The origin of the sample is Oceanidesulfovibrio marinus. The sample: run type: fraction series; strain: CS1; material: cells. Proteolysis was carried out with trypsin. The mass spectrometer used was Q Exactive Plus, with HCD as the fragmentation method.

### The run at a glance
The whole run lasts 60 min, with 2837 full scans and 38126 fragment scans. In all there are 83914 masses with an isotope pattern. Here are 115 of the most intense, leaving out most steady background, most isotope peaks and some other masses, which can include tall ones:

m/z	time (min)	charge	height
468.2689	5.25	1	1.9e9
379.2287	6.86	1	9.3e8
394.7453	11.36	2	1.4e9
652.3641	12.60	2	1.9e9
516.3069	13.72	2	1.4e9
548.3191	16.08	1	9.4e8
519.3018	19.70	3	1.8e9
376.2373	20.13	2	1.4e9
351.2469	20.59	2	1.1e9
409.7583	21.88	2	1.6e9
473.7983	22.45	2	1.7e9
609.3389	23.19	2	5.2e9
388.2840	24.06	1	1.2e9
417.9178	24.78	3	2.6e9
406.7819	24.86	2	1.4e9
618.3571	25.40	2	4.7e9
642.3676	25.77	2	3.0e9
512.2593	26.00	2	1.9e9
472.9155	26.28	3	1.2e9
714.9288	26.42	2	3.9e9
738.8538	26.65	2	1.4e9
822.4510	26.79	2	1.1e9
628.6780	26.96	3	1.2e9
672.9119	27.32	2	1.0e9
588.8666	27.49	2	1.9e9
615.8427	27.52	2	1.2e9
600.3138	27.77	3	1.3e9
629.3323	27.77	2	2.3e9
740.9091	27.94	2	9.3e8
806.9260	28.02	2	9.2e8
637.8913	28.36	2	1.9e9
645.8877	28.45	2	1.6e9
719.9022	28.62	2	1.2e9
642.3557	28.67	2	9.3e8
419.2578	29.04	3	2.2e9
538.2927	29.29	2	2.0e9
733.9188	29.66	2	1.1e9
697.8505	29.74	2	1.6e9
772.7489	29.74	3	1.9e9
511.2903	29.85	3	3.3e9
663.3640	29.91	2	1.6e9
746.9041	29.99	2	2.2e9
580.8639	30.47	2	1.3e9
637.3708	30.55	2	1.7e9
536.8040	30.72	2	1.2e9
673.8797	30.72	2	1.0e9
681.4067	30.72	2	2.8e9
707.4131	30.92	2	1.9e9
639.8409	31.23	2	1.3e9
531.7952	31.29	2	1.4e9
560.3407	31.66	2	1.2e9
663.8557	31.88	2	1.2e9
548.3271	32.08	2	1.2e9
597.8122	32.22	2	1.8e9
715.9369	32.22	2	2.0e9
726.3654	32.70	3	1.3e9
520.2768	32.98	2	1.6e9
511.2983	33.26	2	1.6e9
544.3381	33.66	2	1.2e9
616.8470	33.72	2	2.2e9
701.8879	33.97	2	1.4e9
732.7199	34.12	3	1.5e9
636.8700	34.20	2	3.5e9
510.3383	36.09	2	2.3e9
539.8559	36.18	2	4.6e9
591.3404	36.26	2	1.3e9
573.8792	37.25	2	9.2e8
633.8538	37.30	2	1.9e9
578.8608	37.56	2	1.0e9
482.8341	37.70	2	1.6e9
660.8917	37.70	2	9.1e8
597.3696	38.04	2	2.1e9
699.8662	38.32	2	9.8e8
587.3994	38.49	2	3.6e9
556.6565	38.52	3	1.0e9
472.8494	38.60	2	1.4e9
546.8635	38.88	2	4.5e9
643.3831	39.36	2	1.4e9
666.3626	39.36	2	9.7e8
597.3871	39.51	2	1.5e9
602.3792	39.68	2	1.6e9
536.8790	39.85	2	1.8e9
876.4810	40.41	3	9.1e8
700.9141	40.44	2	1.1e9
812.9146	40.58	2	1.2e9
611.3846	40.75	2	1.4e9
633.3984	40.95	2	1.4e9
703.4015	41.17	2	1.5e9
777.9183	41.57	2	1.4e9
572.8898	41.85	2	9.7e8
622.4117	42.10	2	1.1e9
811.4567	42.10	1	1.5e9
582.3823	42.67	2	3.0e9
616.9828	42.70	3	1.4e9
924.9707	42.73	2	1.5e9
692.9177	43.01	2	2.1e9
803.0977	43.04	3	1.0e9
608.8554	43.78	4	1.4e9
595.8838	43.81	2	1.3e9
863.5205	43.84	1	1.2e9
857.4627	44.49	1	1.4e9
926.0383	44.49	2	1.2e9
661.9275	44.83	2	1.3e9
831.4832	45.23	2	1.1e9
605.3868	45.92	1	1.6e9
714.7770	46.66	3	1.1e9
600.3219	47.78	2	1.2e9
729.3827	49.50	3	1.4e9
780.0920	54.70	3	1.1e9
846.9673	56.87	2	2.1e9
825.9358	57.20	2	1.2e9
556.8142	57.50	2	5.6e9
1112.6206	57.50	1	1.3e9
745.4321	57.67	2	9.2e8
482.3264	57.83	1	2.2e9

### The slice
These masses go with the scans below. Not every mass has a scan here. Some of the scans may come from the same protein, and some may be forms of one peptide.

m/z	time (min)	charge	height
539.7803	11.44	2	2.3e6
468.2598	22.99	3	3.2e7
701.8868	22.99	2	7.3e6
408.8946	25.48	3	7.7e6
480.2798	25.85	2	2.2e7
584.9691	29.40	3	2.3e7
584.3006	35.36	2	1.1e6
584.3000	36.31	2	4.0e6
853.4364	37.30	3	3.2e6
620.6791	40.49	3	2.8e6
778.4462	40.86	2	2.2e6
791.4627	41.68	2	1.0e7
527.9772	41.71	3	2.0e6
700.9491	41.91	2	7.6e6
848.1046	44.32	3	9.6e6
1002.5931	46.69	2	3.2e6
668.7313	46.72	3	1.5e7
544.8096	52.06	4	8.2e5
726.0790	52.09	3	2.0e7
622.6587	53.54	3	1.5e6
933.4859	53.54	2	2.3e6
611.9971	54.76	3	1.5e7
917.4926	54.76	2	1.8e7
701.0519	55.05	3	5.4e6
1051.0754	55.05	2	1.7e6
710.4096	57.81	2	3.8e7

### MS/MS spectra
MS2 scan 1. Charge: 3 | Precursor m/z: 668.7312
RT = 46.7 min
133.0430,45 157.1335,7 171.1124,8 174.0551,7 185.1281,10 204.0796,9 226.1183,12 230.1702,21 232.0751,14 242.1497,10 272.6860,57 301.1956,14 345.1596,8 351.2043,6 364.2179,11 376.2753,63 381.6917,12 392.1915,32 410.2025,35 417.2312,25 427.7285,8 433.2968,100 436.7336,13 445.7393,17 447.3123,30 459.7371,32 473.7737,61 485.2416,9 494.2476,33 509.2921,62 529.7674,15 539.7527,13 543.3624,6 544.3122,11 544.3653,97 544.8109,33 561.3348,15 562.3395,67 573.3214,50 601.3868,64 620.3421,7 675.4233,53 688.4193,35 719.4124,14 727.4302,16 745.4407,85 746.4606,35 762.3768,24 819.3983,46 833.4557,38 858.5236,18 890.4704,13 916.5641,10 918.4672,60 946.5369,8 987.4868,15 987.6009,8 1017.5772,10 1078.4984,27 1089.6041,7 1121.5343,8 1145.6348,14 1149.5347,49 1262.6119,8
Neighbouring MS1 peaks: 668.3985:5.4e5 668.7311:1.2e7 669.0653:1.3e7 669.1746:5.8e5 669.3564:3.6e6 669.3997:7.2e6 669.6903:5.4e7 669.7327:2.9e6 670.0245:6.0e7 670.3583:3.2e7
Likeliest peptide: [+229.1629]-TTTSVNLAAGLALEGK[+229.1629] - 99%
Source protein: Chromosome partitioning protein ParA (DQK91_01730, A0A6P1ZQX6)
Fragment ions:
* 230.1702 = tag ion
* 242.1497 = AGL internal
* 376.2753 = y1
* 433.2968 = y2
* 562.3395 = y3
* 620.3421 = b4
* 675.4233 = y4
* 719.4124 = b5
* 727.4302 = y13-H2O(2+)
* 746.4606 = y5
* 833.4557 = b6
* 916.5641 = y7
* 946.5369 = b7
* 987.6009 = y8
* 1017.5772 = b8
* 1145.6348 = b10

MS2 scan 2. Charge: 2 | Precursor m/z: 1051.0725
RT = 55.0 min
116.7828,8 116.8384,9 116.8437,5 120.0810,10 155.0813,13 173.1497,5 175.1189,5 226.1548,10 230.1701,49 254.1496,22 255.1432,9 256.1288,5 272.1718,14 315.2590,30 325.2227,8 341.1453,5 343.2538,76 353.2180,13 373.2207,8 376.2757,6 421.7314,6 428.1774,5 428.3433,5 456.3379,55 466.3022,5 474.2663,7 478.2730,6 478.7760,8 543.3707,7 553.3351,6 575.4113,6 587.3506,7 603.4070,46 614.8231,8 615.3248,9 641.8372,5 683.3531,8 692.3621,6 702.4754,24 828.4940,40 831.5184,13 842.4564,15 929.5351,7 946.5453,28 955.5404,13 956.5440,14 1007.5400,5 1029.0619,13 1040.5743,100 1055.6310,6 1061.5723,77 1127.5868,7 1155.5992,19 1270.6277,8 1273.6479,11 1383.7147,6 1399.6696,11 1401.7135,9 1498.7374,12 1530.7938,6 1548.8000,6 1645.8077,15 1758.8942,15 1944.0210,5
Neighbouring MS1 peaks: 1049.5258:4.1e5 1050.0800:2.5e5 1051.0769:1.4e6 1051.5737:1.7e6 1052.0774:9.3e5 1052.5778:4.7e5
Likeliest peptide: [+229.1629]-ILFVEDDPDQLLTTPR - 99%
Source protein: histidine kinase (E8L03_10945, A0ABX6NIA2)
Fragment ions:
* 120.0810 = immonium F
* 175.1189 = y1
* 230.1701 = tag ion
* 255.1432 = y2-NH3
* 272.1718 = y2
* 315.2590 = a1
* 341.1453 = PDQ internal
* 343.2538 = b1
* 373.2207 = y3
* 428.3433 = a2
* 456.3379 = b2
* 474.2663 = y4
* 575.4113 = a3
* 587.3506 = y5
* 603.4070 = b3
* 702.4754 = b4
* 828.4940 = y7
* 831.5184 = b5
* 946.5453 = b6
* 1040.5743 = y9
* 1061.5723 = b7
* 1155.5992 = y10
* 1270.6277 = y11
* 1273.6479 = b9
* 1399.6696 = y12
* 1401.7135 = b10
* 1498.7374 = y13
* 1645.8077 = y14
* 1758.8942 = y15

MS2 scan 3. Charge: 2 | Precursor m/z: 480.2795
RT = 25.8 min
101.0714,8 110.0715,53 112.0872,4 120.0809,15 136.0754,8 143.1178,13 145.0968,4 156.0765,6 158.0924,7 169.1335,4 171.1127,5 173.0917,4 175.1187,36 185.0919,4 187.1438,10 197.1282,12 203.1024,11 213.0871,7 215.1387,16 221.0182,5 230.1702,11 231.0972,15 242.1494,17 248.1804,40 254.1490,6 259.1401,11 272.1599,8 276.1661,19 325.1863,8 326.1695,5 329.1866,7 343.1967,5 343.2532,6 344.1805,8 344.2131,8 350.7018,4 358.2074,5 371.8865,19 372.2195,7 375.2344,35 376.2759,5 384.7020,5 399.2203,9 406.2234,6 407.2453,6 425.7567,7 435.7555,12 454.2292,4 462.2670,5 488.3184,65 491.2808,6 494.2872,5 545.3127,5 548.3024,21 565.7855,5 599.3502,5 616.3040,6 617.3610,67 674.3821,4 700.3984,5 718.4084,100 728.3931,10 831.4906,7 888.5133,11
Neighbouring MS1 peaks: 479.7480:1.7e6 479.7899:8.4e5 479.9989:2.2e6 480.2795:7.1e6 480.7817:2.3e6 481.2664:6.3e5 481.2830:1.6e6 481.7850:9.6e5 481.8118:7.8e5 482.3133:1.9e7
Likeliest peptide: AGLTELVTR - 99%
Source protein: Chromosome partitioning protein ParA (DQK91_01730, A0A6P1ZQX6)
Fragment ions:
* 101.0714 = a2
* 112.0872 = immonium R-NH3
* 143.1178 = GL-CO internal
* 158.0924 = y1-NH3
* 171.1127 = GL internal
* 175.1187 = y1
* 187.1438 = LT-CO internal
* 197.1282 = LT-H2O internal
* 203.1024 = TE-CO internal
* 213.0871 = TE-H2O internal
* 215.1387 = LT internal
* 231.0972 = TE internal
* 242.1494 = b3
* 254.1490 = GLT-H2O internal
* 259.1401 = y2-NH3
* 272.1599 = GLT internal
* 276.1661 = y2
* 325.1863 = b4-H2O
* 326.1695 = LTE-H2O internal
* 343.1967 = b4
* 344.1805 = LTE internal
* 350.7018 = y6-H2O(2+)
* 358.2074 = y3-NH3
* 375.2344 = y3
* 407.2453 = y7-H2O(2+)
* 435.7555 = y8-H2O(2+)
* 454.2292 = b5-H2O
* 488.3184 = y4
* 599.3502 = y5-H2O
* 617.3610 = y5
* 700.3984 = y6-H2O
* 718.4084 = y6
* 831.4906 = y7
* 888.5133 = y8

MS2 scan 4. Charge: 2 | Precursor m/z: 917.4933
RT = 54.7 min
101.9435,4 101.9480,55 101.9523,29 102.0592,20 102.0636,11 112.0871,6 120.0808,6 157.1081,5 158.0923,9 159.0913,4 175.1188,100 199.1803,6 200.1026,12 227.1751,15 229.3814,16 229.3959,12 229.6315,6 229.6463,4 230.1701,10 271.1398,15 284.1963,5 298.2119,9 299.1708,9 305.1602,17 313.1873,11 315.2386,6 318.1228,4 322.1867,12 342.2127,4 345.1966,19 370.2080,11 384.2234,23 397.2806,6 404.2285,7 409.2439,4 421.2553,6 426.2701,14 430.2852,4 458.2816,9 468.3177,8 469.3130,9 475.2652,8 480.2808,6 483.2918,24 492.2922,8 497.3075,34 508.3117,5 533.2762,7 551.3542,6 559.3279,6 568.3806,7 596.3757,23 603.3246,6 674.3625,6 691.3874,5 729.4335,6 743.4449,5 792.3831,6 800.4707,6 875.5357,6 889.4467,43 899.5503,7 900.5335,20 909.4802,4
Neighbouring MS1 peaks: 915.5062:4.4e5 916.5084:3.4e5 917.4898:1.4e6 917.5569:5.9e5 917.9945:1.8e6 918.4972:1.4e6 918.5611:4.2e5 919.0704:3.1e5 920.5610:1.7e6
Likeliest peptide: [+229.1629]-DITGLALESALWC[+57.0215]R - 99%
Source protein: Mannitol dehydrogenase family protein (E8L03_11675, A0ABX6NG03)
Fragment ions:
* 112.0871 = immonium R-NH3
* 157.1081 = y1-H2O
* 158.0923 = y1-NH3
* 159.0913 = immonium W
* 175.1188 = y1
* 230.1701 = tag ion
* 298.2119 = LAL internal
* 318.1228 = y2-NH3
* 345.1966 = b1
* 430.2852 = a2
* 458.2816 = b2
* 559.3279 = b3
* 729.4335 = b5
* 792.3831 = y6
* 800.4707 = b6

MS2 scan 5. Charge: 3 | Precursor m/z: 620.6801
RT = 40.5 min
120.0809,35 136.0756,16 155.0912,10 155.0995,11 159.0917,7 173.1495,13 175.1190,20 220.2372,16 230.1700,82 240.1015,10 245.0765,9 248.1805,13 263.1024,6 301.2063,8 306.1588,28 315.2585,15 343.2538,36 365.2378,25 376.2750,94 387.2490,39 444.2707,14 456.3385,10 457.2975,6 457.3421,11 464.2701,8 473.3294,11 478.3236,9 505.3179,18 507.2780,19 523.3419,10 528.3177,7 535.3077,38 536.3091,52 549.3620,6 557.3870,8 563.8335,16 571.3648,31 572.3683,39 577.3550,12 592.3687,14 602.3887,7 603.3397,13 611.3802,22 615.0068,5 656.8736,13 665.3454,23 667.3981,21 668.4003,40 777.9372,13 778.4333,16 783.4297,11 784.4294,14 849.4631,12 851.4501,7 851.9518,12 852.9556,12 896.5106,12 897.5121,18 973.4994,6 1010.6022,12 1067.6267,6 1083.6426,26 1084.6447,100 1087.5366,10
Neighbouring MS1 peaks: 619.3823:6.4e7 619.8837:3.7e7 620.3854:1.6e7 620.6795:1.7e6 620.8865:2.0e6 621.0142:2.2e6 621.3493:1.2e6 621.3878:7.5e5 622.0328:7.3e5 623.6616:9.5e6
Likeliest peptide: [+229.1629]-AK[+229.1629]DNPAAWLEMR - 90%
Source protein: Mannitol dehydrogenase family protein (E8L03_11675, A0ABX6NG03)
Fragment ions:
* 159.0917 = immonium W
* 175.1190 = y1
* 230.1700 = tag ion
* 301.2063 = b1
* 306.1588 = y2
* 387.2490 = b3(2+)
* 444.2707 = b4(2+)
* 528.3177 = b6(2+)
* 563.8335 = b7(2+)
* 615.0068 = precursor-NH3(3+)
* 656.8736 = b8(2+)
* 777.9372 = b10(2+)
* 778.4333 = b10(2+) iso1
* 973.4994 = y8
* 1087.5366 = y9

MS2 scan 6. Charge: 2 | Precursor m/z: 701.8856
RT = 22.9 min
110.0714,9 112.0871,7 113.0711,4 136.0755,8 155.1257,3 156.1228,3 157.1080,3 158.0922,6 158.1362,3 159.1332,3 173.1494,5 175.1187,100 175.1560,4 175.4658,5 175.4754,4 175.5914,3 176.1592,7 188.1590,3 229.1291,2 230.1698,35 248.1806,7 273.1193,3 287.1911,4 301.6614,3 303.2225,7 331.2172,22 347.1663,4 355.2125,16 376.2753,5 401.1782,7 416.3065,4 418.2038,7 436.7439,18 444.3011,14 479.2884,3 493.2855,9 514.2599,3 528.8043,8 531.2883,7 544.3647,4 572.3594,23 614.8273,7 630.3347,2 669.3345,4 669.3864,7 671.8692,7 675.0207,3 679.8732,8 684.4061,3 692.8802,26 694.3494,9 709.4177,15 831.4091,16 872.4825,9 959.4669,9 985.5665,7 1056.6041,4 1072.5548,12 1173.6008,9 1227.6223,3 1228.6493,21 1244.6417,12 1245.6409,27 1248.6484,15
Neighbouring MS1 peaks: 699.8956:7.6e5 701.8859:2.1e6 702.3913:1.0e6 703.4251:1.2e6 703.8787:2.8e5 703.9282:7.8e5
Likeliest peptide: [+229.1629]-TLQHYLAGDR - 99%
Source protein: Mannitol dehydrogenase family protein (E8L03_11675, A0ABX6NG03)
Fragment ions:
* 110.0714 = immonium H
* 112.0871 = immonium R-NH3
* 136.0755 = immonium Y
* 157.1080 = y1-H2O
* 158.0922 = y1-NH3
* 175.1187 = y1
* 230.1698 = tag ion
* 273.1193 = y2-NH3
* 303.2225 = a1
* 331.2172 = b1
* 347.1663 = y3
* 401.1782 = y4-NH3
* 416.3065 = a2
* 418.2038 = y4
* 436.7439 = b5(2+)
* 444.3011 = b2
* 493.2855 = b6(2+)
* 514.2599 = y5-NH3
* 528.8043 = b7(2+)
* 531.2883 = y5
* 544.3647 = a3
* 572.3594 = b3
* 614.8273 = b9(2+)
* 692.8802 = precursor-H2O(2+)
* 694.3494 = y6
* 709.4177 = b4
* 831.4091 = y7
* 872.4825 = b5
* 959.4669 = y8
* 985.5665 = b6
* 1056.6041 = b7
* 1072.5548 = y9
* 1228.6493 = b9

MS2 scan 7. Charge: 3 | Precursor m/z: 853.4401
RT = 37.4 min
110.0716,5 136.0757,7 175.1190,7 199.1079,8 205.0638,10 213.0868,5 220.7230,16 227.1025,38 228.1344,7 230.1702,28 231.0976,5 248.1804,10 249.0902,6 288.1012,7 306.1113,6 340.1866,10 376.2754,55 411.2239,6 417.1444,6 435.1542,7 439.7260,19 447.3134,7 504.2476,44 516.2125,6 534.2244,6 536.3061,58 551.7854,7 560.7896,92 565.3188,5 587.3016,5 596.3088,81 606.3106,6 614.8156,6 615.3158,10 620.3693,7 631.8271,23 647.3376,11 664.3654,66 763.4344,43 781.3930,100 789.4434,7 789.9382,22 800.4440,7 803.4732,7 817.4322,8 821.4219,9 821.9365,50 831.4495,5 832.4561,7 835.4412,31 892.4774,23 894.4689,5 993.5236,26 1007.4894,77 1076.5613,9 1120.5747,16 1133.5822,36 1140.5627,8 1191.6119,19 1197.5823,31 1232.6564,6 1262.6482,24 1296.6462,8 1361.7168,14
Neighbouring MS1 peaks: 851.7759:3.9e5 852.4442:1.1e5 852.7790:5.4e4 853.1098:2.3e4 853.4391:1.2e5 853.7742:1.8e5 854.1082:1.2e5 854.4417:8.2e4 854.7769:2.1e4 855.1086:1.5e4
Likeliest peptide: [+229.1629]-ATYTDPELAAVGM[+15.9949]TEVQC[+57.0215]K[+229.1629] - 90%
Source protein: FAD-dependent oxidoreductase (E8L03_11030, A0ABX6NGM8)
Fragment ions:
* 136.0757 = immonium Y
* 199.1079 = PE-CO internal
* 205.0638 = GM[+15.9949] internal
* 213.0868 = DP internal
* 227.1025 = PE internal
* 228.1344 = VQ internal
* 230.1702 = tag ion
* 231.0976 = TE internal
* 249.0902 = M[+15.9949]T internal
* 288.1012 = GM[+15.9949]T-H2O internal
* 306.1113 = GM[+15.9949]T internal
* 340.1866 = PEL internal
* 376.2754 = y1
* 411.2239 = PELA internal
* 435.1542 = GM[+15.9949]TE internal
* 536.3061 = y2
* 565.3188 = b3
* 647.3376 = y3-NH3
* 664.3654 = y3
* 763.4344 = y4
* 781.3930 = b5
* 892.4774 = y5
* 993.5236 = y6
* 1007.4894 = b7
* 1076.5613 = y7-CH4SO
* 1120.5747 = b8
* 1133.5822 = y8-CH4SO
* 1140.5627 = y7
* 1191.6119 = b9
* 1197.5823 = y8
* 1232.6564 = y9-CH4SO
* 1262.6482 = b10
* 1296.6462 = y9
* 1361.7168 = b11

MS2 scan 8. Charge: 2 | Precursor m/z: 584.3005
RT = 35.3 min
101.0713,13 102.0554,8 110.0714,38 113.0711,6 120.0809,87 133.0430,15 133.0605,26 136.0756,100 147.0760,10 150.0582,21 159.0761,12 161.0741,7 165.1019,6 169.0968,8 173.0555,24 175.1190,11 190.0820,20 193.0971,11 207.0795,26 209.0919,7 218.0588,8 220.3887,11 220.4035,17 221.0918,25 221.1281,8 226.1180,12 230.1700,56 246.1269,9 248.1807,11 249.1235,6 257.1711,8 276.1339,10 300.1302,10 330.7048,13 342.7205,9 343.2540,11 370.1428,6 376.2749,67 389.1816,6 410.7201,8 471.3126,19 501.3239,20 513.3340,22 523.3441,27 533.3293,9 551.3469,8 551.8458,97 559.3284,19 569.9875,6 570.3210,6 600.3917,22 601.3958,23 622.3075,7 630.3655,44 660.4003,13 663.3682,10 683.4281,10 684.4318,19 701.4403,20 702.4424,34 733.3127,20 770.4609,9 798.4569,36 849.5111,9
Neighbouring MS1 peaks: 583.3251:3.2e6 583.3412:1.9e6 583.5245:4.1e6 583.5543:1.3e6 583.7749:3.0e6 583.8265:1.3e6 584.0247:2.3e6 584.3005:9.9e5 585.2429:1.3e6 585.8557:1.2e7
Likeliest peptide: [+229.1629]-ISEAPAYGM - 50%; [+229.1629]-LSEAPAYGM - 50%
Source protein: Chromosome partitioning protein ParA (DQK91_01730, A0A6P1ZQX6)
Fragment ions for the first candidate:
* 102.0554 = immonium E
* 136.0756 = immonium Y
* 150.0582 = y1
* 207.0795 = y2
* 230.1700 = tag ion
* 343.2540 = b1
* 370.1428 = y3
* 389.1816 = PAYG internal
* 559.3284 = b3
* 630.3655 = b4
* 770.4609 = a6
* 798.4569 = b6

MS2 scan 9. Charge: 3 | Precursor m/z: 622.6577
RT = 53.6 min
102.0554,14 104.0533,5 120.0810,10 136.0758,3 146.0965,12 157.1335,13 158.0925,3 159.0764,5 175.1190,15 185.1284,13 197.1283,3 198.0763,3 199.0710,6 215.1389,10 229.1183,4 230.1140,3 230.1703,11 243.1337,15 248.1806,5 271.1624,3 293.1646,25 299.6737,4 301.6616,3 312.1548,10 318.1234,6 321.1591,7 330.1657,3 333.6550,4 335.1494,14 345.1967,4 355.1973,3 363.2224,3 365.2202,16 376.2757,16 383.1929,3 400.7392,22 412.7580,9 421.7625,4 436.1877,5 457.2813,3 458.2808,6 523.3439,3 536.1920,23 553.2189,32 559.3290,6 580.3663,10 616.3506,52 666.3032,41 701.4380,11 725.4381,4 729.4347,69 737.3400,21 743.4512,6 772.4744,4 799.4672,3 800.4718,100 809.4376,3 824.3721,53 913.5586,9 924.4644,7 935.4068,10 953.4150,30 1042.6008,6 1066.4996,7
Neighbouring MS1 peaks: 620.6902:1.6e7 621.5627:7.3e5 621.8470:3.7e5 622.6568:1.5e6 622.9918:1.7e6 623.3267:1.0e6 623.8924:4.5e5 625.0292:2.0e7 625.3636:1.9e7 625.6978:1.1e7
Against scan 4, the neutral mass is about 31.98 Da heavier. Shared peaks include that scan's b1, b2, b3, b5, b6 and y1. Shifted by that mass: scan 4's y6 to 824.3721.
Likeliest peptide: [+229.1629]-DITGLALESALW[+31.9898]C[+57.0215]R - 90%
Source protein: Mannitol dehydrogenase family protein (E8L03_11675, A0ABX6NG03)
Fragment ions:
* 102.0554 = immonium E
* 157.1335 = LA-CO internal
* 158.0925 = y1-NH3
* 159.0764 = TG internal
* 175.1190 = y1
* 185.1284 = LA internal
* 197.1283 = IT-H2O internal
* 215.1389 = IT internal
* 230.1703 = tag ion
* 243.1337 = LE internal
* 312.1548 = LES-H2O internal
* 318.1234 = y2-NH3
* 330.1657 = LES internal
* 333.6550 = y4(2+)
* 335.1494 = y2
* 345.1967 = b1
* 458.2808 = b2
* 536.1920 = y3-NH3
* 553.2189 = y3
* 559.3290 = b3
* 616.3506 = b4
* 666.3032 = y4
* 701.4380 = a5
* 729.4347 = b5
* 737.3400 = y5
* 772.4744 = a6
* 800.4718 = b6
* 824.3721 = y6
* 913.5586 = b7
* 935.4068 = y7-H2O
* 953.4150 = y7
* 1042.6008 = b8
* 1066.4996 = y8

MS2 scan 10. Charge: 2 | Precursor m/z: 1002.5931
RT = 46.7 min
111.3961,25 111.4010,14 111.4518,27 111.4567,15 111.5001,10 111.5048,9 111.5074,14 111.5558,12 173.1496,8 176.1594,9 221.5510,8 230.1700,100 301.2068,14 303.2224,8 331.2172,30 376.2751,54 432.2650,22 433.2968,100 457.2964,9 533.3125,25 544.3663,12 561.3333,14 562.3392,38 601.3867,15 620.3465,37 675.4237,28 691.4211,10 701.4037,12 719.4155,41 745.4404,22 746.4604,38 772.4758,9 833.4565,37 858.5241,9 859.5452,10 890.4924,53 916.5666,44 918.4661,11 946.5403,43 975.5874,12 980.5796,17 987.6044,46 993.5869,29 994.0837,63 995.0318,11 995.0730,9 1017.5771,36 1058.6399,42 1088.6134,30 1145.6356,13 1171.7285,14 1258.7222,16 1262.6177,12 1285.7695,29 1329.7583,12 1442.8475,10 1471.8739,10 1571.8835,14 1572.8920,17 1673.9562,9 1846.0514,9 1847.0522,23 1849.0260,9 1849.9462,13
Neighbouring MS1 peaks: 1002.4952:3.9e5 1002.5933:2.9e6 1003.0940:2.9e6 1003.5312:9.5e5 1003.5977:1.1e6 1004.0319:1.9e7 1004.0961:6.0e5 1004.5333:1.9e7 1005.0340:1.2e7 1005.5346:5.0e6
The same neutral mass as scan 1, in a different charge state and at about the same time. The peaks in common include scan 1's b10, y1, y2, y3, y4, y5, y7 and y8.
Likeliest peptide: [+229.1629]-TTTSVNLAAGLALEGK[+229.1629] - 99%
Source protein: Chromosome partitioning protein ParA (DQK91_01730, A0A6P1ZQX6)
Fragment ions:
* 230.1700 = tag ion
* 303.2224 = a1
* 331.2172 = b1
* 376.2751 = y1
* 432.2650 = b2
* 433.2968 = y2
* 533.3125 = b3
* 562.3392 = y3
* 620.3465 = b4
* 675.4237 = y4
* 691.4211 = a5
* 701.4037 = b5-H2O
* 719.4155 = b5
* 746.4604 = y5
* 833.4565 = b6
* 859.5452 = y6
* 916.5666 = y7
* 946.5403 = b7
* 987.6044 = y8
* 993.5869 = precursor-H2O(2+)
* 994.0837 = precursor-NH3(2+)
* 1017.5771 = b8
* 1058.6399 = y9
* 1088.6134 = b9
* 1145.6356 = b10
* 1171.7285 = y10
* 1258.7222 = b11
* 1285.7695 = y11
* 1329.7583 = b12
* 1442.8475 = b13
* 1471.8739 = y13
* 1571.8835 = b14
* 1572.8920 = b14 iso1
* 1673.9562 = y15

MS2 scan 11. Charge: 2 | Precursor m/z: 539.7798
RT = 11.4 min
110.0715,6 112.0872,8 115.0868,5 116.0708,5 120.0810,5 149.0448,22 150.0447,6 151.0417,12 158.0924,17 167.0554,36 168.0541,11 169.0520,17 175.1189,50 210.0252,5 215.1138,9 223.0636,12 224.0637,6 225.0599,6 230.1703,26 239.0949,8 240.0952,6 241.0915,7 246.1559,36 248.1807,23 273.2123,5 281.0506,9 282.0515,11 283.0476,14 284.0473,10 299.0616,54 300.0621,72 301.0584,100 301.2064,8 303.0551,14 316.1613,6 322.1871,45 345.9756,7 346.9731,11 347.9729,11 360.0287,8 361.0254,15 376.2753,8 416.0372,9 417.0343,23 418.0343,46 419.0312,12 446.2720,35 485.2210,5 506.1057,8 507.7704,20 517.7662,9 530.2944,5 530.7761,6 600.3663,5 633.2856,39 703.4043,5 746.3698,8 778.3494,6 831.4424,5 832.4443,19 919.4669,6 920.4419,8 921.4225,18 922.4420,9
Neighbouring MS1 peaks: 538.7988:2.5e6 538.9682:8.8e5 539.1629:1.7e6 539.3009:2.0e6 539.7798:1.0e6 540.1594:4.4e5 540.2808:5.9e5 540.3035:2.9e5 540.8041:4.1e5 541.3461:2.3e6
Likeliest peptide: [+229.1629]-AC[+57.0215]GDITGR - 95%
Source protein: FAD-dependent oxidoreductase (E8L03_11030, A0ABX6NGM8)
Fragment ions:
* 112.0872 = immonium R-NH3
* 158.0924 = y1-NH3
* 175.1189 = y1
* 215.1138 = y2-NH3
* 230.1703 = tag ion
* 273.2123 = a1
* 301.2064 = b1
* 316.1613 = y3-NH3
* 446.2720 = y4
* 530.7761 = precursor-H2O(2+)
* 633.2856 = b4
* 746.3698 = b5
* 778.3494 = y7

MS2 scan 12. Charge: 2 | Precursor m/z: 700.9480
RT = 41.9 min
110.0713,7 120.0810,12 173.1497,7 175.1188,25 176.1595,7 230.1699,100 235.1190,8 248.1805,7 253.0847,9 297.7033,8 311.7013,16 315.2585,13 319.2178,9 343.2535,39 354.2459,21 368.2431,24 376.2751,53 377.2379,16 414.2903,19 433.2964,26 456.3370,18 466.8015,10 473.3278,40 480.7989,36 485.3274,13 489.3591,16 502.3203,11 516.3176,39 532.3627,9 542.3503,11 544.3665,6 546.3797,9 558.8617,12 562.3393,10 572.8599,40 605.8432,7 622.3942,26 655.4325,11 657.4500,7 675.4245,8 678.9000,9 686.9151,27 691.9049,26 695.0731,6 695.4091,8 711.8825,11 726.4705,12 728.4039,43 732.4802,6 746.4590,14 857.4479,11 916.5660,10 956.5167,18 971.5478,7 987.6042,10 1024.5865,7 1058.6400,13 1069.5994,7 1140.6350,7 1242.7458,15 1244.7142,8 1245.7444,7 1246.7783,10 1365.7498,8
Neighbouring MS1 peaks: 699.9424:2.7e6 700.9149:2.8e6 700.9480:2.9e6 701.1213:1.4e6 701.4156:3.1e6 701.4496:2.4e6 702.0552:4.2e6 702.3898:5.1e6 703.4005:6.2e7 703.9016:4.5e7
Against scan 10, the neutral mass is about 603.29 Da lighter. Recurring here: scan 10's y1, y2, y3, y4, y5, y7, y8 and y9. Shifted by that mass: that scan's b7 to 343.2535 (b1 here), b8 to 414.2903 (b2 here), b9 to 485.3274 (b3 here), b10 to 542.3503 (b4 here), b11 to 655.4325 (b5 here).
Likeliest peptide: [+229.1629]-LAAGLALEGK[+229.1629] - 99%
Source protein: Chromosome partitioning protein ParA (DQK91_01730, A0A6P1ZQX6)
Fragment ions:
* 230.1699 = tag ion
* 315.2585 = a1
* 343.2535 = b1
* 376.2751 = y1
* 414.2903 = b2
* 433.2964 = y2
* 485.3274 = b3
* 542.3503 = b4
* 562.3393 = y3
* 655.4325 = b5
* 675.4245 = y4
* 726.4705 = b6
* 746.4590 = y5
* 916.5660 = y7
* 987.6042 = y8
* 1058.6400 = y9

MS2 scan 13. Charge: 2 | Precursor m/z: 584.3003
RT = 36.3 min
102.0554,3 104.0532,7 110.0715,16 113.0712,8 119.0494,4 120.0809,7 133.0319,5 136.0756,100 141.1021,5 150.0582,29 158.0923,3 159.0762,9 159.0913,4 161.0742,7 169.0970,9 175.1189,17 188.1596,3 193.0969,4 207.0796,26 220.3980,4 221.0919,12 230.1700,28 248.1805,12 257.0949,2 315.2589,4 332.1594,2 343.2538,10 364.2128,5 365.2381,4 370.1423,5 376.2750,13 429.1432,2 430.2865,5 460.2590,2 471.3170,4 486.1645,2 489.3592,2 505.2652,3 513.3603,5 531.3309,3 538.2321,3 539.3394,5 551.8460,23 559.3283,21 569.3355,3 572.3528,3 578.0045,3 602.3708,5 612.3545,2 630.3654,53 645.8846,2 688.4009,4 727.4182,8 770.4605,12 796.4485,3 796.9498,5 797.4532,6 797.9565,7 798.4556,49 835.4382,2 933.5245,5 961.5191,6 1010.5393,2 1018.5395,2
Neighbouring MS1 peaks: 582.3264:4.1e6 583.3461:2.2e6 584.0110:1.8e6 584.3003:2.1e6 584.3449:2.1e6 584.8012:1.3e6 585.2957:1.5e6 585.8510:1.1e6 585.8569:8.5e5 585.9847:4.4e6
Likeliest peptide: [+229.1629]-ISEAPAYGM - 50%; [+229.1629]-LSEAPAYGM - 50%
Source protein: Chromosome partitioning protein ParA (DQK91_01730, A0A6P1ZQX6)
Fragment ions for the first candidate:
* 102.0554 = immonium E
* 104.0532 = immonium M
* 136.0756 = immonium Y
* 141.1021 = AP-CO internal
* 150.0582 = y1
* 169.0970 = AP internal
* 193.0969 = YG-CO internal
* 207.0796 = y2
* 221.0919 = YG internal
* 230.1700 = tag ion
* 315.2589 = a1
* 332.1594 = PAY internal
* 343.2538 = b1
* 370.1423 = y3
* 430.2865 = b2
* 531.3309 = a3
* 538.2321 = y5
* 559.3283 = b3
* 602.3708 = a4
* 612.3545 = b4-H2O
* 630.3654 = b4
* 727.4182 = b5
* 770.4605 = a6
* 798.4556 = b6
* 933.5245 = a7
* 961.5191 = b7
* 1018.5395 = b8

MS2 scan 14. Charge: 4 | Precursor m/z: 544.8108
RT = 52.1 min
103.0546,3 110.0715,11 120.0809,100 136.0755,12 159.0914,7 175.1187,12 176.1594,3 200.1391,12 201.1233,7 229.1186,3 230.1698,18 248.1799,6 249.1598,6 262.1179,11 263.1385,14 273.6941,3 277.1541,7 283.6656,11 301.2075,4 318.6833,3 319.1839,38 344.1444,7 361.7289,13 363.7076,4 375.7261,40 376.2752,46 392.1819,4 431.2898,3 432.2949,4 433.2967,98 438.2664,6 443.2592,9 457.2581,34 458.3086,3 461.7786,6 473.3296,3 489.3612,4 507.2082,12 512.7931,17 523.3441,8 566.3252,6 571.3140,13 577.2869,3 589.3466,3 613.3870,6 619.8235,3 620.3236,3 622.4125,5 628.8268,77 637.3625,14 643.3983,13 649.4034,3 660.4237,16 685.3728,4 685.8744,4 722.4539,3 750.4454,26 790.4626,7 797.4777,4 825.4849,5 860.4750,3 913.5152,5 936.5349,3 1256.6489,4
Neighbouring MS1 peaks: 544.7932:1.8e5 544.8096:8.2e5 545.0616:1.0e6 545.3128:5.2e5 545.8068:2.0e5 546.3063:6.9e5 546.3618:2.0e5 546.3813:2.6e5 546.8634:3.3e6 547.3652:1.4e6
Likeliest peptide: [+229.1629]-AHQAIYLDDLFNLGK[+229.1629] - 99%
Source protein: Mannitol dehydrogenase family protein (E8L03_11675, A0ABX6NG03)
Fragment ions:
* 110.0715 = immonium H
* 120.0809 = immonium F
* 136.0755 = immonium Y
* 201.1233 = LD-CO internal
* 229.1186 = LD internal
* 230.1698 = tag ion
* 249.1598 = IY-CO internal
* 262.1179 = FN internal
* 273.6941 = y3(2+)
* 277.1541 = IY internal
* 283.6656 = b3(2+)
* 301.2075 = b1
* 319.1839 = b4(2+)
* 344.1444 = LDD internal
* 375.7261 = b5(2+)
* 376.2752 = y1
* 392.1819 = YLD internal
* 433.2967 = y2
* 438.2664 = b2
* 457.2581 = b6(2+)
* 507.2082 = YLDD internal
* 566.3252 = b3
* 571.3140 = b8(2+)
* 619.8235 = b9-H2O(2+)
* 620.3236 = b9-H2O(2+) iso1
* 628.8268 = b9(2+)
* 637.3625 = b4
* 643.3983 = y4-NH3
* 660.4237 = y4
* 685.3728 = b10(2+)
* 685.8744 = b10(2+) iso1
* 722.4539 = a5
* 750.4454 = b5
* 790.4626 = y5-NH3
* 913.5152 = b6
* 1256.6489 = b9

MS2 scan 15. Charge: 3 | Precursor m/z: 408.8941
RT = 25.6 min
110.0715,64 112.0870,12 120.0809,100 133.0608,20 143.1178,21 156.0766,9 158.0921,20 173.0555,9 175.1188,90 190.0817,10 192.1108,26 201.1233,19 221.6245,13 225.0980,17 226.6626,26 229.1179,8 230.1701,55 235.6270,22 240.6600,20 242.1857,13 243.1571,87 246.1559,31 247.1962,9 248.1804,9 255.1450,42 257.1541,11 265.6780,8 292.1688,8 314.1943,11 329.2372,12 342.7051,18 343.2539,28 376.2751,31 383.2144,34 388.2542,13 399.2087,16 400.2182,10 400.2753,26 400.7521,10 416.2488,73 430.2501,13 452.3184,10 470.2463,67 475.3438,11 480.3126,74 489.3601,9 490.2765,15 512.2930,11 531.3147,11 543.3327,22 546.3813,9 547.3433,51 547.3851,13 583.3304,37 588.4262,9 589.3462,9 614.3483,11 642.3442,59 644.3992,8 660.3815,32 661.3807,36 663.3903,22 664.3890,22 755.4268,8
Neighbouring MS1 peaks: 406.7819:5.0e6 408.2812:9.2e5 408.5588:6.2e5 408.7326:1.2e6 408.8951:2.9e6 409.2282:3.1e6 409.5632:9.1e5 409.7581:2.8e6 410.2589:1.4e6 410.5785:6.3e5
Likeliest peptide: [+229.1629]-WPELSHAR - 99%
Source protein: histidine kinase (E8L03_10945, A0ABX6NIA2)
Fragment ions:
* 110.0715 = immonium H
* 112.0870 = immonium R-NH3
* 158.0921 = y1-NH3
* 175.1188 = y1
* 192.1108 = y3(2+)
* 230.1701 = tag ion
* 235.6270 = y4(2+)
* 246.1559 = y2
* 292.1688 = y5(2+)
* 383.2144 = y3
* 388.2542 = a1
* 416.2488 = b1
* 470.2463 = y4
* 583.3304 = y5
* 614.3483 = a3
* 642.3442 = b3
* 755.4268 = b4

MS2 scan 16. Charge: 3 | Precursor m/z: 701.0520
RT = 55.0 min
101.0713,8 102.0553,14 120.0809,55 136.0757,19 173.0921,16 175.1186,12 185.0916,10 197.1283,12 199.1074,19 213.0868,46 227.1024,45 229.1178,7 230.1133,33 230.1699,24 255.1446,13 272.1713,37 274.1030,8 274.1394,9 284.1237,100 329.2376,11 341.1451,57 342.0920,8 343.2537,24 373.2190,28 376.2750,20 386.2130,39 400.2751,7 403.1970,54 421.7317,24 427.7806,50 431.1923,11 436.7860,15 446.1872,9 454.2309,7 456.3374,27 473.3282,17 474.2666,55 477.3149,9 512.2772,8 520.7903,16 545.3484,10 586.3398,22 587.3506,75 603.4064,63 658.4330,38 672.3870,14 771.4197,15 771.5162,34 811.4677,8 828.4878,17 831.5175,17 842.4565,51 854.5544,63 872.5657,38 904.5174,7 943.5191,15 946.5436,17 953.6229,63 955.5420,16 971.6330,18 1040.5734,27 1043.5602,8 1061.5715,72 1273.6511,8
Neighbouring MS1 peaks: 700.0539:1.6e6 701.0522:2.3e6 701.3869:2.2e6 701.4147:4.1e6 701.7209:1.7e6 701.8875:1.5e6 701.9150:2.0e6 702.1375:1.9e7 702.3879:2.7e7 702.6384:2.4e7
The same neutral mass as scan 2, at another charge and at about the same time. Shared peaks include scan 2's b9, y1, y2, y3, y4, y5, y7 and y9.
Likeliest peptide: [+229.1629]-ILFVEDDPDQLLTTPR - 99%
Source protein: histidine kinase (E8L03_10945, A0ABX6NIA2)
Fragment ions:
* 101.0713 = immonium Q
* 102.0553 = immonium E
* 120.0809 = immonium F
* 175.1186 = y1
* 230.1699 = tag ion
* 255.1446 = y2-NH3
* 272.1713 = y2
* 341.1451 = PDQ internal
* 343.2537 = b1
* 373.2190 = y3
* 454.2309 = PDQL internal
* 456.3374 = b2
* 474.2666 = y4
* 512.2772 = y9-NH3(2+)
* 520.7903 = y9(2+)
* 587.3506 = y5
* 603.4064 = b3
* 811.4677 = y7-NH3
* 828.4878 = y7
* 831.5175 = b5
* 943.5191 = y8
* 946.5436 = b6
* 1040.5734 = y9
* 1043.5602 = b7-H2O
* 1061.5715 = b7
* 1273.6511 = b9

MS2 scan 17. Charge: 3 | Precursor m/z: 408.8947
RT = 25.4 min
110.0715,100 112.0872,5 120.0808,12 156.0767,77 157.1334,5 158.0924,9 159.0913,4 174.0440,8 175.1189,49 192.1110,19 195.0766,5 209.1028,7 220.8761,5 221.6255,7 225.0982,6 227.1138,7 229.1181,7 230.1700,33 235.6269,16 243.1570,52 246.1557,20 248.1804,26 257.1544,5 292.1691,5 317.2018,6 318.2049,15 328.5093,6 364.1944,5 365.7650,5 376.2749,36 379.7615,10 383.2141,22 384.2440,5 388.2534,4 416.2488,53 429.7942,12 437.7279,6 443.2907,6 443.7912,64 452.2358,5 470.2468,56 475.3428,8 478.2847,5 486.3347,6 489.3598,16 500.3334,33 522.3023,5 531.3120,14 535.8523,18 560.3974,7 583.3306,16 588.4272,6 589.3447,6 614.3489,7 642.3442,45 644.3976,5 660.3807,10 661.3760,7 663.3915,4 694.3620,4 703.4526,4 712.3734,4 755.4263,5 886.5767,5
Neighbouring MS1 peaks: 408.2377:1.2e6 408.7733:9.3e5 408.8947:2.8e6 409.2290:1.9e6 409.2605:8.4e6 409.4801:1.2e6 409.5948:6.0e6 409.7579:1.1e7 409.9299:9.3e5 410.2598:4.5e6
The same precursor as scan 15 and at about the same time. The peaks in common include that scan's y1, y2, y3, y3(2+), y4, y4(2+), y5 and y5(2+).
Likeliest peptide: [+229.1629]-WPELSHAR - 99%
Source protein: histidine kinase (E8L03_10945, A0ABX6NIA2)
Fragment ions:
* 110.0715 = immonium H
* 112.0872 = immonium R-NH3
* 158.0924 = y1-NH3
* 159.0913 = immonium W
* 175.1189 = y1
* 192.1110 = y3(2+)
* 209.1028 = HA internal
* 225.0982 = SH internal
* 227.1138 = y4-NH3(2+)
* 230.1700 = tag ion
* 235.6269 = y4(2+)
* 246.1557 = y2
* 292.1691 = y5(2+)
* 383.2141 = y3
* 388.2534 = a1
* 416.2488 = b1
* 452.2358 = y4-H2O
* 470.2468 = y4
* 583.3306 = y5
* 614.3489 = a3
* 642.3442 = b3
* 694.3620 = y6-H2O
* 712.3734 = y6
* 755.4263 = b4

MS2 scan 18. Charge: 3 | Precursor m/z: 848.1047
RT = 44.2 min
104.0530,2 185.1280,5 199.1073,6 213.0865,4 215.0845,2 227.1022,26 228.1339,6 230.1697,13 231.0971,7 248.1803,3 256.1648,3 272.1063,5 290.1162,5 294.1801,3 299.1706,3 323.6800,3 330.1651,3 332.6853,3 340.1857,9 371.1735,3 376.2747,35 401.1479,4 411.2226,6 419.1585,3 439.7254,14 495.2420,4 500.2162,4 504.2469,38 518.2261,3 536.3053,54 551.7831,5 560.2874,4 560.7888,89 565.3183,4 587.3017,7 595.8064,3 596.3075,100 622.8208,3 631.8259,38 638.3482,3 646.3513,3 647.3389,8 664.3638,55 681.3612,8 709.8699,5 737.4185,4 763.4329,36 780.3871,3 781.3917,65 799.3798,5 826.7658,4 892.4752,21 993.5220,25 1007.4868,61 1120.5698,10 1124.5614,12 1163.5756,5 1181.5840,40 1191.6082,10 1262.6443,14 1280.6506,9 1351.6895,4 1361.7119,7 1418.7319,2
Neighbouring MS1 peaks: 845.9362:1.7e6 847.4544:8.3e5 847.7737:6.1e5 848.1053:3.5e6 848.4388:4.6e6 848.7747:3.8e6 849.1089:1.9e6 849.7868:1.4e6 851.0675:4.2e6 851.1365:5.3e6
Relative to scan 7, this peptide measures about 16.01 Da lighter. Recurring here: scan 7's b10, b11, y1, y2, y3, y4, y5 and y6. Moved by the same mass: that scan's y7 to 1124.5614, y8 to 1181.5840, y9 to 1280.6506.
Likeliest peptide: [+229.1629]-ATYTDPELAAVGMTEVQC[+57.0215]K[+229.1629] - 99%
Source protein: FAD-dependent oxidoreductase (E8L03_11030, A0ABX6NGM8)
Fragment ions:
* 104.0530 = immonium M
* 185.1280 = LA internal
* 199.1073 = PE-CO internal
* 213.0865 = DP internal
* 227.1022 = PE internal
* 228.1339 = VQ internal
* 230.1697 = tag ion
* 231.0971 = TE internal
* 256.1648 = LAA internal
* 272.1063 = GMT-H2O internal
* 290.1162 = GMT internal
* 299.1706 = AAVG internal
* 330.1651 = TEV internal
* 332.6853 = y3(2+)
* 340.1857 = PEL internal
* 376.2747 = y1
* 411.2226 = PELA internal
* 419.1585 = GMTE internal
* 536.3053 = y2
* 565.3183 = b3
* 631.8259 = y9-H2O(2+)
* 646.3513 = y3-H2O
* 647.3389 = y3-NH3
* 664.3638 = y3
* 763.4329 = y4
* 781.3917 = b5
* 892.4752 = y5
* 993.5220 = y6
* 1007.4868 = b7
* 1120.5698 = b8
* 1124.5614 = y7
* 1163.5756 = y8-H2O
* 1181.5840 = y8
* 1191.6082 = b9
* 1262.6443 = b10
* 1280.6506 = y9
* 1351.6895 = y10
* 1361.7119 = b11
* 1418.7319 = b12

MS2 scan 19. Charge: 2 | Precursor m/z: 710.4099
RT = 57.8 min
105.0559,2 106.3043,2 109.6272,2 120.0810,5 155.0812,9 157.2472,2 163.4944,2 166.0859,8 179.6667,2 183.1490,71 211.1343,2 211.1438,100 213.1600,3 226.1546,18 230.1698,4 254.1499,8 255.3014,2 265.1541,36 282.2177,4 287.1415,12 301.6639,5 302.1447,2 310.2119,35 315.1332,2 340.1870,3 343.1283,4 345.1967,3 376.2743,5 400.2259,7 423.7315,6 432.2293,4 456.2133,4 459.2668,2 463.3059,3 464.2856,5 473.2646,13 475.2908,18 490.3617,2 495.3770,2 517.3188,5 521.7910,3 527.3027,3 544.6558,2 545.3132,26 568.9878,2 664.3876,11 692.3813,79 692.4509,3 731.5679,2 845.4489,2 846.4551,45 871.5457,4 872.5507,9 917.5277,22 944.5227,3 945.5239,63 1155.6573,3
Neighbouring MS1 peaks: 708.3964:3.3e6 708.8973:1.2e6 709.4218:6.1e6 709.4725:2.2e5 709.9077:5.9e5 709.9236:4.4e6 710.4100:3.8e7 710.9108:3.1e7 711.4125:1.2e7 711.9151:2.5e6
Likeliest peptide: [+229.1629]-DSLFPGVPIVF - 99%
Source protein: histidine kinase (E8L03_10945, A0ABX6NIA2)
Fragment ions:
* 120.0810 = immonium F
* 155.0812 = PG internal
* 166.0859 = y1
* 183.1490 = PI-CO internal
* 211.1438 = PI internal
* 213.1600 = IV internal
* 230.1698 = tag ion
* 254.1499 = PGV internal
* 265.1541 = y2
* 310.2119 = VPI internal
* 345.1967 = b1
* 432.2293 = b2
* 464.2856 = PGVPI internal
* 475.2908 = y4
* 517.3188 = a3
* 527.3027 = b3-H2O
* 545.3132 = b3
* 664.3876 = a4
* 692.3813 = b4
* 846.4551 = b6
* 917.5277 = a7
* 945.5239 = b7
* 1155.6573 = b9

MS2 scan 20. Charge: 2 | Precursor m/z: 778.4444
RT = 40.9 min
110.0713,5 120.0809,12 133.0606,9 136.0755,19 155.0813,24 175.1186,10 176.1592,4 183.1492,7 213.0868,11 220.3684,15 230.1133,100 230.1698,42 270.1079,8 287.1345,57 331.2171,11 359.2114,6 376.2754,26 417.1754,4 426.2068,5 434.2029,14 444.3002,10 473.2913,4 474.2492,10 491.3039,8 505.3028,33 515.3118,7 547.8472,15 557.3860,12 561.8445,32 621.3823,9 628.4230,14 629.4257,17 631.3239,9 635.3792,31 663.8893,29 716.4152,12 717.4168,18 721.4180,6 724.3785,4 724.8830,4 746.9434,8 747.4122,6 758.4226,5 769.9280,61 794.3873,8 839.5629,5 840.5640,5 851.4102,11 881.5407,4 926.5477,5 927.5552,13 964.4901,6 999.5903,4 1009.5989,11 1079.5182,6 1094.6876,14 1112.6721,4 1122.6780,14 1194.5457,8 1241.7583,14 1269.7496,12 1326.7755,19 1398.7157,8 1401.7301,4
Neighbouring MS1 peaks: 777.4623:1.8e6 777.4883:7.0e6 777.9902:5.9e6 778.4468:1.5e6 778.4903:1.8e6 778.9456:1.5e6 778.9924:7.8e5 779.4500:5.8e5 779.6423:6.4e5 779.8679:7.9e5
Likeliest peptide: [+229.1629]-ERPLGVQIFGPN - 99%
Source protein: FAD-dependent oxidoreductase (E8L03_11030, A0ABX6NGM8)
Fragment ions:
* 120.0809 = immonium F
* 133.0606 = y1
* 155.0813 = GP internal
* 213.0868 = y2-NH3
* 230.1133 = y2
* 230.1698 = tag ion
* 270.1079 = y3-NH3
* 287.1345 = y3
* 331.2171 = a1
* 359.2114 = b1
* 417.1754 = y4-NH3
* 434.2029 = y4
* 505.3028 = b7(2+)
* 515.3118 = b2
* 561.8445 = b8(2+)
* 635.3792 = b9(2+)
* 663.8893 = b10(2+)
* 769.9280 = precursor-NH3(2+)
* 881.5407 = b6
* 1009.5989 = b7
* 1094.6876 = a8
* 1122.6780 = b8
* 1241.7583 = a9
* 1269.7496 = b9
* 1326.7755 = b10

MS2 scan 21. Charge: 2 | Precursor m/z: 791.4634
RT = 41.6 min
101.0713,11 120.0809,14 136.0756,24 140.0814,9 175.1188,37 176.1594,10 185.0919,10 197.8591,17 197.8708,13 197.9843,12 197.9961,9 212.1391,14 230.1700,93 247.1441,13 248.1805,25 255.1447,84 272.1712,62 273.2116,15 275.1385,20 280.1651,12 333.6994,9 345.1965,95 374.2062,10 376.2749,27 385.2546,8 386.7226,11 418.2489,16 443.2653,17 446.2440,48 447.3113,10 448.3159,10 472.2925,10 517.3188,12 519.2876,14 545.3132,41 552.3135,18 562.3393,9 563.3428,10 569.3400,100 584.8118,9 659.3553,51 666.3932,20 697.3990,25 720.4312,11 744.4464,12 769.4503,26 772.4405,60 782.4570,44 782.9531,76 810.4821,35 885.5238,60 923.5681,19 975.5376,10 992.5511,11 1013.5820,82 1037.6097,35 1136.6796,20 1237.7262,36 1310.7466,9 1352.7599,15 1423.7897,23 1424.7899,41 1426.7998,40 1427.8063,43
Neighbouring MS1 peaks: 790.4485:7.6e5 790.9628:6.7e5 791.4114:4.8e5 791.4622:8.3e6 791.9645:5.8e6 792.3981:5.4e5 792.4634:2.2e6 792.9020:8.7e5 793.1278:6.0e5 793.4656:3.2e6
Likeliest peptide: [+229.1629]-DTVNLLQPSLPR - 99%
Source protein: histidine kinase (E8L03_10945, A0ABX6NIA2)
Fragment ions:
* 101.0713 = immonium Q
* 175.1188 = y1
* 185.0919 = PS internal
* 230.1700 = tag ion
* 255.1447 = y2-NH3
* 272.1712 = y2
* 345.1965 = b1
* 385.2546 = y3
* 418.2489 = a2
* 446.2440 = b2
* 472.2925 = y4
* 517.3188 = a3
* 545.3132 = b3
* 552.3135 = y5-NH3
* 569.3400 = y5
* 659.3553 = b4
* 697.3990 = y6
* 744.4464 = a5
* 772.4405 = b5
* 782.4570 = precursor-H2O(2+)
* 782.9531 = precursor-NH3(2+)
* 810.4821 = y7
* 885.5238 = b6
* 923.5681 = y8
* 1013.5820 = b7
* 1037.6097 = y9
* 1136.6796 = y10
* 1237.7262 = y11
* 1310.7466 = b10

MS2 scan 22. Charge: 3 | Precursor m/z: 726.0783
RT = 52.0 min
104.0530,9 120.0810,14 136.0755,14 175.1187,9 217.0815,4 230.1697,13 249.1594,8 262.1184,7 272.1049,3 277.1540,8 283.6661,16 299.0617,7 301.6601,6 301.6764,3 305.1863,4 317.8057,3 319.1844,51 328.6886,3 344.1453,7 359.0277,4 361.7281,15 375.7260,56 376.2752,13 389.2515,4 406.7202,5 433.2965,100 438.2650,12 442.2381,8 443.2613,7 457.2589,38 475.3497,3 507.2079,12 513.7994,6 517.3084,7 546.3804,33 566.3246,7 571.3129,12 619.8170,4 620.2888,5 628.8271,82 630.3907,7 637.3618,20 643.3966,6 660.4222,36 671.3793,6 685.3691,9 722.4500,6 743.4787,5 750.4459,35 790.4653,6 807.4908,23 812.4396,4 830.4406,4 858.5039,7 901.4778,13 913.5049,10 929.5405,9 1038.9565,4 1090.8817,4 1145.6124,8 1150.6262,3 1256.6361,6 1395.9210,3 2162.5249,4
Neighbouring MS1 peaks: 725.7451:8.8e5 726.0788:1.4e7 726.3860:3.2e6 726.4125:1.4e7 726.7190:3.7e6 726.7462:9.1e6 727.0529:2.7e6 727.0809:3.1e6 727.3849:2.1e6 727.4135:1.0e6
The same neutral mass as scan 14, at another charge and at about the same time. Shared peaks include that scan's b6(2+), b8(2+), b9, b9(2+), b10(2+), y1, y2 and y4.
Likeliest peptide: [+229.1629]-AHQAIYLDDLFNLGK[+229.1629] - 99%
Source protein: Mannitol dehydrogenase family protein (E8L03_11675, A0ABX6NG03)
Fragment ions:
* 120.0810 = immonium F
* 136.0755 = immonium Y
* 230.1697 = tag ion
* 249.1594 = IY-CO internal
* 262.1184 = FN internal
* 277.1540 = IY internal
* 283.6661 = b3(2+)
* 319.1844 = b4(2+)
* 344.1453 = LDD internal
* 375.7260 = b5(2+)
* 376.2752 = y1
* 433.2965 = y2
* 438.2650 = b2
* 457.2589 = b6(2+)
* 507.2079 = YLDD internal
* 513.7994 = b7(2+)
* 546.3804 = y3
* 566.3246 = b3
* 571.3129 = b8(2+)
* 619.8170 = b9-H2O(2+)
* 628.8271 = b9(2+)
* 637.3618 = b4
* 643.3966 = y4-NH3
* 660.4222 = y4
* 685.3691 = b10(2+)
* 722.4500 = a5
* 750.4459 = b5
* 790.4653 = y5-NH3
* 807.4908 = y5
* 913.5049 = b6
* 1150.6262 = y8
* 1256.6361 = b9
Another precursor seems to contribute: [+229.1629]-LGEEATAMSEADILQTLR/3 at m/z 726.39, with y1 175.1187, y3 389.2515, y4 517.3084, y5 630.3907, y6 743.4787, b6 830.4406, y7 858.5039, b7 901.4778, y8 929.5405, y10 1145.6124

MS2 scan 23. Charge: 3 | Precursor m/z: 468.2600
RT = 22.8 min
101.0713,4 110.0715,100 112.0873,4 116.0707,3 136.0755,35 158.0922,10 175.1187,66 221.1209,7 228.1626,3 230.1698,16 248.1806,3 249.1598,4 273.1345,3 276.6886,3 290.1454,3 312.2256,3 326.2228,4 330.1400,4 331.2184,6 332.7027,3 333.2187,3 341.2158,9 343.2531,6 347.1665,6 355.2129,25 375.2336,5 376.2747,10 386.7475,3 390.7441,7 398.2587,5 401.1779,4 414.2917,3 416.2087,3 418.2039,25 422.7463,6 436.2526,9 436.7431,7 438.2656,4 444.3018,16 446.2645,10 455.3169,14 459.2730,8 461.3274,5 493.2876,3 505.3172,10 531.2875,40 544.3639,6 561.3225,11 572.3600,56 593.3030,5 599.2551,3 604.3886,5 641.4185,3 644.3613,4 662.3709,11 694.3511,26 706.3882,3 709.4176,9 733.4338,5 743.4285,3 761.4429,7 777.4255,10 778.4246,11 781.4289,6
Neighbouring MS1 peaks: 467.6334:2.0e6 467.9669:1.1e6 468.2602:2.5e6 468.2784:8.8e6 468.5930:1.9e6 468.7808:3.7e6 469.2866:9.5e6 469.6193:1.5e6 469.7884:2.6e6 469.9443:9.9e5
Same neutral mass as scan 6, in a different charge state and at about the same time. Shared peaks include scan 6's b4, b5(2+), b6(2+), y1, y3, y4, y5 and y6.
Likeliest peptide: [+229.1629]-TLQHYLAGDR - 99%
Source protein: Mannitol dehydrogenase family protein (E8L03_11675, A0ABX6NG03)
Fragment ions:
* 101.0713 = immonium Q
* 110.0715 = immonium H
* 112.0873 = immonium R-NH3
* 136.0755 = immonium Y
* 158.0922 = y1-NH3
* 175.1187 = y1
* 230.1698 = tag ion
* 290.1454 = y2
* 330.1400 = y3-NH3
* 331.2184 = b1
* 347.1665 = y3
* 355.2129 = b4(2+)
* 401.1779 = y4-NH3
* 416.2087 = y7(2+)
* 418.2039 = y4
* 436.7431 = b5(2+)
* 444.3018 = b2
* 493.2876 = b6(2+)
* 531.2875 = y5
* 544.3639 = a3
* 572.3600 = b3
* 694.3511 = y6
* 709.4176 = b4

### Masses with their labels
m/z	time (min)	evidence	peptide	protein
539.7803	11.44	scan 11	[+229.1629]-AC[+57.0215]GDITGR	FAD-dependent oxidoreductase (A0ABX6NGM8)
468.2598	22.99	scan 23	[+229.1629]-TLQHYLAGDR	Mannitol dehydrogenase family protein (A0ABX6NG03)
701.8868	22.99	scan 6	[+229.1629]-TLQHYLAGDR	Mannitol dehydrogenase family protein (A0ABX6NG03)
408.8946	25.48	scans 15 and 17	[+229.1629]-WPELSHAR	histidine kinase (A0ABX6NIA2)
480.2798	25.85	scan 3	AGLTELVTR	Chromosome partitioning protein ParA (A0A6P1ZQX6)
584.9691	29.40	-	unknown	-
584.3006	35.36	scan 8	[+229.1629]-ISEAPAYGM (I or L uncertain)	Chromosome partitioning protein ParA (A0A6P1ZQX6)
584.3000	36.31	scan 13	[+229.1629]-ISEAPAYGM (I or L uncertain)	Chromosome partitioning protein ParA (A0A6P1ZQX6)
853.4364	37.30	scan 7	[+229.1629]-ATYTDPELAAVGM[+15.9949]TEVQC[+57.0215]K[+229.1629]	FAD-dependent oxidoreductase (A0ABX6NGM8)
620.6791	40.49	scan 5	[+229.1629]-AK[+229.1629]DNPAAWLEMR	Mannitol dehydrogenase family protein (A0ABX6NG03)
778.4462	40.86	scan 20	[+229.1629]-ERPLGVQIFGPN	FAD-dependent oxidoreductase (A0ABX6NGM8)
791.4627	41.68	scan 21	[+229.1629]-DTVNLLQPSLPR	histidine kinase (A0ABX6NIA2)
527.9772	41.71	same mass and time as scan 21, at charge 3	[+229.1629]-DTVNLLQPSLPR	histidine kinase (A0ABX6NIA2)
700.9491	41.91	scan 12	[+229.1629]-LAAGLALEGK[+229.1629]	Chromosome partitioning protein ParA (A0A6P1ZQX6)
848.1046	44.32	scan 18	[+229.1629]-ATYTDPELAAVGMTEVQC[+57.0215]K[+229.1629]	FAD-dependent oxidoreductase (A0ABX6NGM8)
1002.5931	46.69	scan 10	[+229.1629]-TTTSVNLAAGLALEGK[+229.1629]	Chromosome partitioning protein ParA (A0A6P1ZQX6)
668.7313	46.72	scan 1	[+229.1629]-TTTSVNLAAGLALEGK[+229.1629]	Chromosome partitioning protein ParA (A0A6P1ZQX6)
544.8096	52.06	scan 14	[+229.1629]-AHQAIYLDDLFNLGK[+229.1629]	Mannitol dehydrogenase family protein (A0ABX6NG03)
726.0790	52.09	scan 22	[+229.1629]-AHQAIYLDDLFNLGK[+229.1629]	Mannitol dehydrogenase family protein (A0ABX6NG03)
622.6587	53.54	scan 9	[+229.1629]-DITGLALESALW[+31.9898]C[+57.0215]R	Mannitol dehydrogenase family protein (A0ABX6NG03)
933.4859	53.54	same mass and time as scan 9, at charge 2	[+229.1629]-DITGLALESALW[+31.9898]C[+57.0215]R	Mannitol dehydrogenase family protein (A0ABX6NG03)
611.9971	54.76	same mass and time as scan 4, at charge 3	[+229.1629]-DITGLALESALWC[+57.0215]R	Mannitol dehydrogenase family protein (A0ABX6NG03)
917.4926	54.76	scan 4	[+229.1629]-DITGLALESALWC[+57.0215]R	Mannitol dehydrogenase family protein (A0ABX6NG03)
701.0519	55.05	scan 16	[+229.1629]-ILFVEDDPDQLLTTPR	histidine kinase (A0ABX6NIA2)
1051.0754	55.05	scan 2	[+229.1629]-ILFVEDDPDQLLTTPR	histidine kinase (A0ABX6NIA2)
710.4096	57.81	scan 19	[+229.1629]-DSLFPGVPIVF	histidine kinase (A0ABX6NIA2)

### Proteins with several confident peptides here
- Scans 1, 3, 8, 10, 12 and 13: 4 peptides of Chromosome partitioning protein ParA (DQK91_01730, A0A6P1ZQX6). These scans cover residues 55-70, 93-101 and 252-260 of its 292 residues.
- Scans 2, 15, 16, 17, 19 and 21: 4 peptides of histidine kinase (E8L03_10945, A0ABX6NIA2). These scans cover residues 122-132, 597-608 and 760-783 of its 885 residues.
- Scans 4, 5, 6, 9, 14, 22 and 23: 4 peptides of Mannitol dehydrogenase family protein (E8L03_11675, A0ABX6NG03). These scans cover residues 42-56, 399-412, 441-452 and 483-492 of its 492 residues.
- Scans 7, 11, 18 and 20: 3 peptides of FAD-dependent oxidoreductase (E8L03_11030, A0ABX6NGM8). These scans cover residues 306-313, 347-365 and 402-413 of its 489 residues.